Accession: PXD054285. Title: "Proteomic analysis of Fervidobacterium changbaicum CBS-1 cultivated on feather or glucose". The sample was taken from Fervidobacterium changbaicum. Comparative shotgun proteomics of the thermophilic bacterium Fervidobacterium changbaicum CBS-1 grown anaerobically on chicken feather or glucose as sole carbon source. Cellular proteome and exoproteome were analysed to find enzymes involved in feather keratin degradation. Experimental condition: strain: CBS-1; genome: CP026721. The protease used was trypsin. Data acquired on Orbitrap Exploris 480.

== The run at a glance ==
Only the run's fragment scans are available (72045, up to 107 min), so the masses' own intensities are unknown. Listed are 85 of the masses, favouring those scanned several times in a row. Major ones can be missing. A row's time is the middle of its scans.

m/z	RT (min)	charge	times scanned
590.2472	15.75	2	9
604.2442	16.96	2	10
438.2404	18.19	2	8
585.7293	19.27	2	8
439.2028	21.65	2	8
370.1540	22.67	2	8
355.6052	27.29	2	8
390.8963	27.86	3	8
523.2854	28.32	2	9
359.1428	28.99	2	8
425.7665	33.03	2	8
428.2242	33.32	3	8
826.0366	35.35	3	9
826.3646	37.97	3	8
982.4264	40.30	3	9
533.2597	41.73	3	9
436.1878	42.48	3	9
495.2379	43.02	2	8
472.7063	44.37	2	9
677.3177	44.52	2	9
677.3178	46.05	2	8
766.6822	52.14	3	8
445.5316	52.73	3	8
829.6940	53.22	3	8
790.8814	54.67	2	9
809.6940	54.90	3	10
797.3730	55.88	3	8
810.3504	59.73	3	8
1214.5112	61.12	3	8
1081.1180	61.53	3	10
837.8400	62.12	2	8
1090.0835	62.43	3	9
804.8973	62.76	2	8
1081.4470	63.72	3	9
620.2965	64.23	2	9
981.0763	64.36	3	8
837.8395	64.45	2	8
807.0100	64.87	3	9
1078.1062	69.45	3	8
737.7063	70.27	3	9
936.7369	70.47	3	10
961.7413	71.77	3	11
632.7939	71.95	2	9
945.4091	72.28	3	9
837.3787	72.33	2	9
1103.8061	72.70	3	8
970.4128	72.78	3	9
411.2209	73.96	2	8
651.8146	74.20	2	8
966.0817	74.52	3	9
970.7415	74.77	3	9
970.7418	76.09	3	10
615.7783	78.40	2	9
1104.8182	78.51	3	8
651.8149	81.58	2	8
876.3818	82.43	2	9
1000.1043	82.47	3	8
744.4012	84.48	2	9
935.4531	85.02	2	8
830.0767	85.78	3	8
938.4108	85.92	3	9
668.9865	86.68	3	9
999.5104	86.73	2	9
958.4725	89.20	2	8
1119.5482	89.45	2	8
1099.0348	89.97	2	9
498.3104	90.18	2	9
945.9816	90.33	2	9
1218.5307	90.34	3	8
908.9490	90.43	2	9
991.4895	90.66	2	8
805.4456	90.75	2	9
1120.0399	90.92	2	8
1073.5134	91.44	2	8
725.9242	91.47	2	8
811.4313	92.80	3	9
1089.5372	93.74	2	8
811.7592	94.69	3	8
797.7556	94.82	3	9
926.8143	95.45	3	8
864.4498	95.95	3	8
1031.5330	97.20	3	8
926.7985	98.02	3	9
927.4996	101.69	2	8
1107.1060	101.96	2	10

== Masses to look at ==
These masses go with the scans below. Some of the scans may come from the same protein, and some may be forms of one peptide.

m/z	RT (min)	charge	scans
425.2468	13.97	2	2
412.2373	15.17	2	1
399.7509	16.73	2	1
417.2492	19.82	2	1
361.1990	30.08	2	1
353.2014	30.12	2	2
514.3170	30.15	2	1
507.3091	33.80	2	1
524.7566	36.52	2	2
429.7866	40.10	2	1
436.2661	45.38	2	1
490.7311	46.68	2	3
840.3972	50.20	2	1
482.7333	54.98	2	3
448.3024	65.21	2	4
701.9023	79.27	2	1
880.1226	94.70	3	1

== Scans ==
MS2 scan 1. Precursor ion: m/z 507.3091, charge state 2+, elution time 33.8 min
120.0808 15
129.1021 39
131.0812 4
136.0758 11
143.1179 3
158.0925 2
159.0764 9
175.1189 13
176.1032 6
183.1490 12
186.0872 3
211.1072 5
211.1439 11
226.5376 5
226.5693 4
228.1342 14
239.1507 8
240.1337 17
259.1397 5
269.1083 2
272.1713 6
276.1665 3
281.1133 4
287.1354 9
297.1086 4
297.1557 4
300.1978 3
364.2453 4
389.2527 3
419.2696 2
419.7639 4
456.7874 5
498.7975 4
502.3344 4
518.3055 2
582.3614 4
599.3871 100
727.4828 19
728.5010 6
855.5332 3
Assignment: TGQKPLITR [confident]
Protein: Large ribosomal subunit protein uL5 (rplE, A0ABX5QRQ0)
Peak assignments: 131.0812 [a2] | 158.0925 [y1-17] | 159.0764 [b2] | 175.1189 [y1] | 183.1490 [int(PL-28)] | 186.0872 [int(GQ)] | 211.1439 [int(PL)] | 259.1397 [a3] | 276.1665 [y2] | 287.1354 [b3] | 300.1978 [y5(2+)] | 364.2453 [y6(2+)] | 389.2527 [y3] | 419.2696 [y7-18(2+)] | 419.7639 [y7-17(2+)] | 456.7874 [y8(2+)] | 498.7975 [precursor-17(2+)] | 502.3344 [y4] | 582.3614 [y5-17] | 599.3871 [y5] | 727.4828 [y6] | 855.5332 [y7]

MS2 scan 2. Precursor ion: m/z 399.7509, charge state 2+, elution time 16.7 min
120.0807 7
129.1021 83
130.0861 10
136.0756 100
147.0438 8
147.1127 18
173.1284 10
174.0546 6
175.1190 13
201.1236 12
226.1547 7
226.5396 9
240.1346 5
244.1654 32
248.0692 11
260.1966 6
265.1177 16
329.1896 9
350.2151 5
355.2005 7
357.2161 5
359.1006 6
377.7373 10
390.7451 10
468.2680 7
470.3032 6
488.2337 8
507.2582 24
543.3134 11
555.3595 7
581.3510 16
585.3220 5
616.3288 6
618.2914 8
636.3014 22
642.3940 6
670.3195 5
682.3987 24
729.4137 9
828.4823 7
Assignment: VTLRGPR [fairly confident]
Protein: Large ribosomal subunit protein uL5 (rplE, A0ABX5QRQ0)
Peak assignments: 173.1284 [a2] | 175.1190 [y1] | 201.1236 [b2] | 329.1896 [y3] | 350.2151 [y6(2+)] | 390.7451 [precursor-18(2+)] | 468.2680 [y4-17] | 470.3032 [b4] | 581.3510 [y5-17] | 682.3987 [y6-17]
Probably co-isolated: IKEVLKDEPK (3+), giving 147.1127 [y1] | 244.1654 [y2] | 488.2337 [y4] | 616.3288 [y5] | 729.4137 [y6] | 828.4823 [y7]

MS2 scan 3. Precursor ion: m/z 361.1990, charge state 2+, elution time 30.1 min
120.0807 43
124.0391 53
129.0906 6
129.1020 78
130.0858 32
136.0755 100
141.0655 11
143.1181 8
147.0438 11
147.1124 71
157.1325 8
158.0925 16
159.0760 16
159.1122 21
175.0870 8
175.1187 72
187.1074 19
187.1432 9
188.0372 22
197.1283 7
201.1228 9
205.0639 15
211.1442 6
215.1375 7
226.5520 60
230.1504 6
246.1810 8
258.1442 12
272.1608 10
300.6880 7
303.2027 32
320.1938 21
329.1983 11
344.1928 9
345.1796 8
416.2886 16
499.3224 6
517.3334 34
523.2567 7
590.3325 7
Assignment: GM(ox)TIGVK [confident]
Protein: Large ribosomal subunit protein uL5 (rplE, A0ABX5QRQ0)
Peak assignments: 129.1020 [y1-18] | 130.0858 [y1-17] | 141.0655 [b2-64] | 147.1124 [y1] | 205.0639 [b2] | 246.1810 [y2] | 272.1608 [int(TIG)] | 303.2027 [y3] | 329.1983 [precursor-64(2+)] | 416.2886 [y4] | 499.3224 [y5-18] | 517.3334 [y5]

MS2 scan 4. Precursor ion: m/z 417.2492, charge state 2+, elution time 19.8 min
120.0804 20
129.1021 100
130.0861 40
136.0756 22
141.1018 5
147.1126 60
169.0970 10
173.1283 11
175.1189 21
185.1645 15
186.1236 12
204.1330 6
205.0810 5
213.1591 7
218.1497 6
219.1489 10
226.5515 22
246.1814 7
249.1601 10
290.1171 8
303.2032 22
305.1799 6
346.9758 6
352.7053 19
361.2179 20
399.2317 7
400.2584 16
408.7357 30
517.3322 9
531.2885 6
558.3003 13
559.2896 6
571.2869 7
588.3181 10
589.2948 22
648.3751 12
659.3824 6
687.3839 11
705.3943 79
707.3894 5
Against scan 3, this peptide measures about 112.10 Da heavier. Shared peaks include scan 3's y1, y2, y3 and y5.
Assignment: KGMTIGVK [confident]
Protein: Large ribosomal subunit protein uL5 (rplE, A0ABX5QRQ0)
Peak assignments: 129.1021 [y1-18] | 130.0861 [y1-17] | 147.1126 [y1] | 169.0970 [b2-17] | 186.1236 [b2] | 246.1814 [y2] | 290.1171 [int(GMT)] | 303.2032 [y3] | 408.7357 [precursor-17(2+)] | 517.3322 [y5] | 531.2885 [b5] | 571.2869 [b6-17] | 588.3181 [b6] | 648.3751 [y6] | 687.3839 [b7] | 705.3943 [y7]

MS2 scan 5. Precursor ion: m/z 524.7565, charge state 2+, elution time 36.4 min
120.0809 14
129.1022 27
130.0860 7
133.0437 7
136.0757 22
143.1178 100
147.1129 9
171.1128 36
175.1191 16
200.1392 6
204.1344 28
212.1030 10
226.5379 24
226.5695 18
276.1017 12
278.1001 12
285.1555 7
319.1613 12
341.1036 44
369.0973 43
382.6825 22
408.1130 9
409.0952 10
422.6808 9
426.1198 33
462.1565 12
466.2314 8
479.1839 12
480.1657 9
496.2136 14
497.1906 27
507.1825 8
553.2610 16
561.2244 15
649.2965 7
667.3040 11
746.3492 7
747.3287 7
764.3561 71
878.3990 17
Assignment: GLNPNSFDGK [confident]
Protein: Large ribosomal subunit protein uL5 (rplE, A0ABX5QRQ0)
Peak assignments: 120.0809 [Imm-F] | 129.1022 [y1-18] | 130.0860 [y1-17] | 143.1178 [a2] | 147.1129 [y1] | 171.1128 [b2] | 204.1344 [y2] | 212.1030 [int(NP)] | 285.1555 [b3] | 319.1613 [y3] | 382.6825 [y7(2+)] | 466.2314 [y4] | 553.2610 [y5] | 649.2965 [y6-18] | 667.3040 [y6] | 746.3492 [y7-18] | 747.3287 [y7-17] | 764.3561 [y7] | 878.3990 [y8]

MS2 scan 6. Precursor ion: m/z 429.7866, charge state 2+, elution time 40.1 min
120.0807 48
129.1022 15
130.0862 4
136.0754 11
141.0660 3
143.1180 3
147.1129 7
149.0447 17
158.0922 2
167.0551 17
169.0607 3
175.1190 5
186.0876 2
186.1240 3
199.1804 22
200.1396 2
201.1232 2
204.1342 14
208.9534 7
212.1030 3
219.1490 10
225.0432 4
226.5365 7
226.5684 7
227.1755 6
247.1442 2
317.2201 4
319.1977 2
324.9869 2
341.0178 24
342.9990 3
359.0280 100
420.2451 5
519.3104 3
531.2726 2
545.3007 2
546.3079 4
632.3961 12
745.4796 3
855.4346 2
Assignment: IIIVTTAK [fairly confident]
Protein: Large ribosomal subunit protein uL5 (rplE, A0ABX5QRQ0)
Peak assignments: 129.1022 [y1-18] | 130.0862 [y1-17] | 147.1129 [y1] | 199.1804 [a2] | 200.1396 [y2-18] | 201.1232 [y2-17] | 227.1755 [b2] | 319.1977 [y3] | 420.2451 [y4] | 519.3104 [y5] | 632.3961 [y6] | 745.4796 [y7]

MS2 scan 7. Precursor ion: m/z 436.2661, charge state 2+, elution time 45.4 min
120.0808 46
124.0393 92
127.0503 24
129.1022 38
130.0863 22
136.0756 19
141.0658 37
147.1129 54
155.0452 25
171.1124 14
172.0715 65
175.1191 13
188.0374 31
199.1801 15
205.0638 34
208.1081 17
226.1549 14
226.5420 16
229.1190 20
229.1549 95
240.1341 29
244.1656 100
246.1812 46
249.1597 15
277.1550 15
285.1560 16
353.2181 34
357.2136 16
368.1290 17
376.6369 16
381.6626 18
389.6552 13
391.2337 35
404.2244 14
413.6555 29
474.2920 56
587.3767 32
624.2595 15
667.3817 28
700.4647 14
Assignment: GNLIVEVK [fairly confident]
Protein: Chaperone protein DnaJ (dnaJ, A0ABX5QSP9)
Peak assignments: 129.1022 [y1-18] | 130.0863 [y1-17] | 147.1129 [y1] | 155.0452 [b2-17] | 172.0715 [b2] | 229.1549 [y2-17] | 246.1812 [y2] | 285.1560 [b3] | 357.2136 [y3-18] | 474.2920 [y4] | 587.3767 [y5] | 700.4647 [y6]

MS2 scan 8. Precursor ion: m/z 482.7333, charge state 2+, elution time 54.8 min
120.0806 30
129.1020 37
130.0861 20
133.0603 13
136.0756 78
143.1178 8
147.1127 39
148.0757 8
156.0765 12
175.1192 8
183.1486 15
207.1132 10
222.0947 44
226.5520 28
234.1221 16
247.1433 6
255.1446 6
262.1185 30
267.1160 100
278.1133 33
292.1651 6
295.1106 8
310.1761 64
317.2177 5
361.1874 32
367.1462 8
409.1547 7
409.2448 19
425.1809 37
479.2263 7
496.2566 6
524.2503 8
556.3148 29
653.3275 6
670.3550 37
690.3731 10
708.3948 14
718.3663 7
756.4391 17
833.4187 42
Assignment: MYNFVYK [confident]
Protein: Large ribosomal subunit protein uL5 (rplE, A0ABX5QRQ0)
Peak assignments: 120.0806 [Imm-F] | 129.1020 [y1-18] | 130.0861 [y1-17] | 136.0756 [Imm-Y] | 147.1127 [y1] | 234.1221 [int(NF-28)] | 247.1433 [int(FV)] | 262.1185 [int(NF)] | 267.1160 [a2] | 278.1133 [int(YN)] | 292.1651 [y2-18] | 295.1106 [b2] | 310.1761 [y2] | 361.1874 [int(NFV)] | 409.1547 [b3] | 409.2448 [y3] | 425.1809 [int(YNF)] | 524.2503 [int(YNFV)] | 556.3148 [y4] | 653.3275 [y5-17] | 670.3550 [y5] | 833.4187 [y6]

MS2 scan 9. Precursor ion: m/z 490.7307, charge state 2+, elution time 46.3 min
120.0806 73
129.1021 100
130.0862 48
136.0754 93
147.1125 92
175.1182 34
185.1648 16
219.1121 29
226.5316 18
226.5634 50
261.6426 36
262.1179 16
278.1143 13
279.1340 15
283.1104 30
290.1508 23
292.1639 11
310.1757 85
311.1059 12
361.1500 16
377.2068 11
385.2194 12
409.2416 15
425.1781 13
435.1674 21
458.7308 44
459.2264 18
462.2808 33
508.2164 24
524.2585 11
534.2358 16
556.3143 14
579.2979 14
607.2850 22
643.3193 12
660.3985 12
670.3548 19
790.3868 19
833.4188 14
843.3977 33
Against scan 8, this peptide measures about 15.99 Da heavier. Recurring here: scan 8's y1, y2, y3, y4, y5 and y6. Moved by the same mass: scan 8's b2 to 311.1059.
Assignment: M(ox)YNFVYK [confident]
Protein: Large ribosomal subunit protein uL5 (rplE, A0ABX5QRQ0)
Peak assignments: 120.0806 [Imm-F] | 129.1021 [y1-18] | 130.0862 [y1-17] | 136.0754 [Imm-Y] | 147.1125 [y1] | 262.1179 [int(NF)] | 278.1143 [int(YN)] | 283.1104 [a2] | 292.1639 [y2-18] | 310.1757 [y2] | 311.1059 [b2] | 361.1500 [b3-64] | 409.2416 [y3] | 425.1781 [int(YNF)] | 458.7308 [precursor-64(2+)] | 508.2164 [b4-64] | 556.3143 [y4] | 607.2850 [b5-64] | 670.3548 [y5] | 833.4188 [y6]

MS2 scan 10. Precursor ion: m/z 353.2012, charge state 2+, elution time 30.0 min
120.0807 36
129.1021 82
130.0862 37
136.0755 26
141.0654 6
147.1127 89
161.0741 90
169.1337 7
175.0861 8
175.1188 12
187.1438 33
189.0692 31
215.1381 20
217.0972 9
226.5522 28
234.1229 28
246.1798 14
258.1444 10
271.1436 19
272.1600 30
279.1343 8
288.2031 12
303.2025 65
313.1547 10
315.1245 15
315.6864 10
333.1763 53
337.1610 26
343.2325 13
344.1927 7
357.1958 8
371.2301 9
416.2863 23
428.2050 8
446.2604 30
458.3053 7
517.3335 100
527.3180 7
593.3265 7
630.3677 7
Against scan 3, the neutral mass is about 16.00 Da lighter. The peaks in common include that scan's y1, y2, y3, y4 and y5. Moved by the same mass: scan 3's b2 to 189.0692.
Assignment: GMTIGVK [confident]
Protein: Large ribosomal subunit protein uL5 (rplE, A0ABX5QRQ0)
Peak assignments: 129.1021 [y1-18] | 130.0862 [y1-17] | 147.1127 [y1] | 161.0741 [a2] | 187.1438 [int(TI-28)] | 189.0692 [b2] | 215.1381 [int(TI)] | 246.1798 [y2] | 272.1600 [int(TIG)] | 303.2025 [y3] | 315.6864 [y6-18(2+)] | 344.1927 [precursor-18(2+)] | 371.2301 [int(TIGV)] | 416.2863 [y4] | 517.3335 [y5] | 630.3677 [y6-18]

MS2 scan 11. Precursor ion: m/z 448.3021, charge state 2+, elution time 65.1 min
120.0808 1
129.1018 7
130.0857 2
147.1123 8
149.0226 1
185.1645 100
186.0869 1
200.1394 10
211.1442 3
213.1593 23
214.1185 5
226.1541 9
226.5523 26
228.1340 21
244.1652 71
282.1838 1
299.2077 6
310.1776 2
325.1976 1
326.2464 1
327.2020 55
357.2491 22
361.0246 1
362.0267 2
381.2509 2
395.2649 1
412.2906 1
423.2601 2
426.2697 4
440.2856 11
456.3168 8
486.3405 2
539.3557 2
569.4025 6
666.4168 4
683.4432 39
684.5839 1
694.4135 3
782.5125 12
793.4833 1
Assignment: LVNLVLPK [confident]
Protein: Large ribosomal subunit protein uL5 (rplE, A0ABX5QRQ0)
Peak assignments: 129.1018 [y1-18] | 130.0857 [y1-17] | 147.1123 [y1] | 185.1645 [a2] | 200.1394 [int(NL-28)] | 211.1442 [int(LP)] | 213.1593 [b2] | 214.1185 [int(VN)] | 226.1541 [y2-18] | 228.1340 [int(NL)] | 244.1652 [y2] | 299.2077 [a3] | 310.1776 [b3-17] | 327.2020 [b3] | 357.2491 [y3] | 412.2906 [a4] | 423.2601 [b4-17] | 426.2697 [int(VNLV)] | 440.2856 [b4] | 456.3168 [y4] | 539.3557 [b5] | 569.4025 [y5] | 666.4168 [y6-17] | 683.4432 [y6] | 782.5125 [y7]

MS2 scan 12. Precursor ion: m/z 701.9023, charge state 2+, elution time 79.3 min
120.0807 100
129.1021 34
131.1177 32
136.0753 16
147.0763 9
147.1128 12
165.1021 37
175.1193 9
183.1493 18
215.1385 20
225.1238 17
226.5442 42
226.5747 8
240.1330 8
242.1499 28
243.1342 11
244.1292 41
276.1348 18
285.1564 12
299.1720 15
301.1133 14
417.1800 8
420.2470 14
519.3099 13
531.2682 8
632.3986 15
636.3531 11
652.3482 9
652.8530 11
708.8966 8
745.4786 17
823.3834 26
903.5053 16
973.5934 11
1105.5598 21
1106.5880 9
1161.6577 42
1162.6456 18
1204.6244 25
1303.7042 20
Against scan 6, the neutral mass is about 544.23 Da heavier. The peaks in common include that scan's y1, y4, y5, y6 and y7.
Assignment: IQGMDIIIVTTAK [confident]
Protein: Large ribosomal subunit protein uL5 (rplE, A0ABX5QRQ0)
Peak assignments: 129.1021 [y1-18] | 147.1128 [y1] | 225.1238 [b2-17] | 242.1499 [b2] | 299.1720 [b3] | 417.1800 [int(GMDI)] | 420.2470 [y4] | 519.3099 [y5] | 632.3986 [y6] | 636.3531 [y12-18(2+)] | 745.4786 [y7] | 973.5934 [y9] | 1161.6577 [y11]

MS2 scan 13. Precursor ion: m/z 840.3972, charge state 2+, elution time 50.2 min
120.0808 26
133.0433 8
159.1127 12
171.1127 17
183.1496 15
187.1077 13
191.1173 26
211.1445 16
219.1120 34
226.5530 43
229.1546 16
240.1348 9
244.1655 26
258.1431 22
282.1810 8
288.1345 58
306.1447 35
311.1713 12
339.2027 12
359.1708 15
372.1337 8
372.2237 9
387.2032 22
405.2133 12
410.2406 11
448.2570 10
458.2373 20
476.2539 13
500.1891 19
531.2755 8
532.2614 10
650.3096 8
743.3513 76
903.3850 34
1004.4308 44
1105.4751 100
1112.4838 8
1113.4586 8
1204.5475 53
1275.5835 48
Assignment: AFSVAVTTC(cam)PNC(cam)GAPK [confident]
Protein: Large ribosomal subunit protein bL32 (rpmF, A0ABX5QQZ4)
Peak assignments: 120.0808 [Imm-F] | 133.0433 [Imm-C(cam)] | 159.1127 [int(SV-28)] | 171.1127 [int(VA)] | 187.1077 [int(SV)] | 191.1173 [a2] | 219.1120 [b2] | 240.1348 [int(SVA-18)] | 244.1655 [y2] | 258.1431 [int(SVA)] | 288.1345 [b3-18] | 306.1447 [b3] | 372.1337 [int(C(cam)PN)] | 372.2237 [y4] | 387.2032 [b4-18] | 405.2133 [b4] | 448.2570 [a5] | 458.2373 [b5-18] | 476.2539 [b5] | 500.1891 [int(PNC(cam)GA)] | 532.2614 [y5] | 743.3513 [y7] | 903.3850 [y8] | 1004.4308 [y9] | 1105.4751 [y10] | 1204.5475 [y11] | 1275.5835 [y12]

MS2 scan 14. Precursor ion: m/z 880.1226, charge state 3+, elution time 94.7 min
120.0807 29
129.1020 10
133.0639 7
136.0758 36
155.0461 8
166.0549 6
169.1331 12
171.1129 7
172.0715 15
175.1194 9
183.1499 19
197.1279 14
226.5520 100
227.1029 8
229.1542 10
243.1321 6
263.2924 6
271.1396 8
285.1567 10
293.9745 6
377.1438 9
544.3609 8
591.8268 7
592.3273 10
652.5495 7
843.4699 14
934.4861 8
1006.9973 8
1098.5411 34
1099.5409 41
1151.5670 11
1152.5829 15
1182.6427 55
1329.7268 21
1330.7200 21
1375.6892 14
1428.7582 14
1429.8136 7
Assignment: GNYSFGLTEQLVFPEISPDQIKR [fairly confident]
Protein: Large ribosomal subunit protein uL5 (rplE, A0ABX5QRQ0)
Peak assignments: 120.0807 [Imm-F] | 136.0758 [Imm-Y] | 155.0461 [b2-17] | 172.0715 [b2] | 175.1194 [y1] | 544.3609 [y4] | 591.8268 [y10(2+)] | 592.3273 [y10(2+) 13C] | 843.4699 [y7] | 1182.6427 [y10] | 1329.7268 [y11] | 1330.7200 [y11 13C] | 1428.7582 [y12]

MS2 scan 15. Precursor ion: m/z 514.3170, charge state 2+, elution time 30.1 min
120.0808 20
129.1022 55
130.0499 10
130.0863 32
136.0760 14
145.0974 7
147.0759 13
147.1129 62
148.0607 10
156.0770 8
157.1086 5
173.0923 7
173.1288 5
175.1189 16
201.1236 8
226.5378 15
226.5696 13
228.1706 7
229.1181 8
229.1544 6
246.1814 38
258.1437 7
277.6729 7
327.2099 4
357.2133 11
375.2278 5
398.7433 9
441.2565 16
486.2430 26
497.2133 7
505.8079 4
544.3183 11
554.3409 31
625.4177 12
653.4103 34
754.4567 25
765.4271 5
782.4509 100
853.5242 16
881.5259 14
Relative to scan 7, this peptide measures about 156.10 Da heavier. Recurring here: scan 7's y1 and y2. Shifted by that mass: that scan's b3 to 441.2565 (b4 here).
Assignment: RGNLIVEVK [confident]
Protein: Chaperone protein DnaJ (dnaJ, A0ABX5QSP9)
Peak assignments: 129.1022 [y1-18] | 130.0863 [y1-17] | 147.1129 [y1] | 201.1236 [int(VE-28)] | 228.1706 [y2-18] | 229.1181 [int(VE)] | 229.1544 [y2-17] | 246.1814 [y2] | 277.6729 [b5(2+)] | 327.2099 [b6(2+)] | 357.2133 [y3-18] | 375.2278 [y3] | 441.2565 [b4] | 505.8079 [precursor-17(2+)] | 554.3409 [b5] | 625.4177 [a6] | 653.4103 [b6] | 754.4567 [a7] | 765.4271 [b7-17] | 782.4509 [b7] | 853.5242 [y8-18] | 881.5259 [b8]

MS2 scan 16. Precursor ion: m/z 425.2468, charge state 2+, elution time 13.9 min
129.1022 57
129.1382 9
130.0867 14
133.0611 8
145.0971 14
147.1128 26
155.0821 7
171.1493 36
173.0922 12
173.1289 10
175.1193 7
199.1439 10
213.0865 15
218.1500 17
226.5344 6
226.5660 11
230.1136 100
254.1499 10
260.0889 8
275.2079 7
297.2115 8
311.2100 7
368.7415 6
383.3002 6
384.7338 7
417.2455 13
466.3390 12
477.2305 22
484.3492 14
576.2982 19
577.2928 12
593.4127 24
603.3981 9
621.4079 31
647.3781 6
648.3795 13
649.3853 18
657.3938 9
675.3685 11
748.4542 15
Assignment: KGM(ox)TIGVK [tentative]
Protein: Large ribosomal subunit protein uL5 (rplE, A0ABX5QRQ0), if the peptide is right
Peak assignments: 129.1022 [y1-18] | 130.0867 [y1-17] | 147.1128 [y1] | 657.3938 [y7-64]

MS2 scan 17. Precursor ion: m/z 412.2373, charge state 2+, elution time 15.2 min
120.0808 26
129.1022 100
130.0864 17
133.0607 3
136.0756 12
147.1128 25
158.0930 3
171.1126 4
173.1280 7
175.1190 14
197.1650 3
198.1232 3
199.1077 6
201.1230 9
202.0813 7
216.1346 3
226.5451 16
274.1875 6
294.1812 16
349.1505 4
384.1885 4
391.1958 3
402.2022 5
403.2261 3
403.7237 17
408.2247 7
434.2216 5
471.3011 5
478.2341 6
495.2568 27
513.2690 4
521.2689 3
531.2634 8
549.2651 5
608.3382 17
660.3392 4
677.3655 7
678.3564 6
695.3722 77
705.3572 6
Assignment: KSISNFK [confident]
Protein: Large ribosomal subunit protein uL5 (rplE, A0ABX5QRQ0)
Peak assignments: 120.0808 [Imm-F] | 129.1022 [y1-18] | 130.0864 [y1-17] | 147.1128 [y1] | 173.1280 [int(SI-28)] | 198.1232 [b2-18] | 199.1077 [b2-17] | 201.1230 [int(SI)] | 202.0813 [int(SN)] | 216.1346 [b2] | 294.1812 [y2] | 349.1505 [int(SNF)] | 391.1958 [y3-17] | 403.7237 [precursor-17(2+)] | 408.2247 [y3] | 478.2341 [y4-17] | 495.2568 [y4] | 513.2690 [b5-17] | 608.3382 [y5] | 660.3392 [b6-17] | 677.3655 [b6] | 695.3722 [y6]

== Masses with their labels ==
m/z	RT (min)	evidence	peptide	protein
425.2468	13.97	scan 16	KGM(ox)TIGVK (uncertain)	rplE, if the peptide is right
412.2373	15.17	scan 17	KSISNFK	rplE
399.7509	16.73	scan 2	VTLRGPR	rplE
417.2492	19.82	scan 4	KGMTIGVK	rplE
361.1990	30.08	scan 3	GM(ox)TIGVK	rplE
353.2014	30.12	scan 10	GMTIGVK	rplE
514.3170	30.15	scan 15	RGNLIVEVK	dnaJ
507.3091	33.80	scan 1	TGQKPLITR	rplE
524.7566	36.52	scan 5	GLNPNSFDGK	rplE
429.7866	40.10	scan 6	IIIVTTAK	rplE
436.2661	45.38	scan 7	GNLIVEVK	dnaJ
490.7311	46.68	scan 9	M(ox)YNFVYK	rplE
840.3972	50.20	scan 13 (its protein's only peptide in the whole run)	AFSVAVTTC(cam)PNC(cam)GAPK	rpmF (rests on one peptide)
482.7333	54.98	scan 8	MYNFVYK	rplE
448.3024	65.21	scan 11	LVNLVLPK	rplE
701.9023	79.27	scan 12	IQGMDIIIVTTAK	rplE
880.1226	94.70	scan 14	GNYSFGLTEQLVFPEISPDQIKR	rplE

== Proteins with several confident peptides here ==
- Scans 1, 2, 3, 4, 5, 6, 8, 9, 10, 11, 12, 14 and 17: 11 peptides of Large ribosomal subunit protein uL5 (rplE, A0ABX5QRQ0). These scans cover residues 65-73, 76-82, 85-114 and 120-165 of its 184 residues. Scan 16 may belong here too.
- Scans 7 and 15: 2 peptides of Chaperone protein DnaJ (dnaJ, A0ABX5QSP9). These scans cover residues 345-353 of its 379 residues.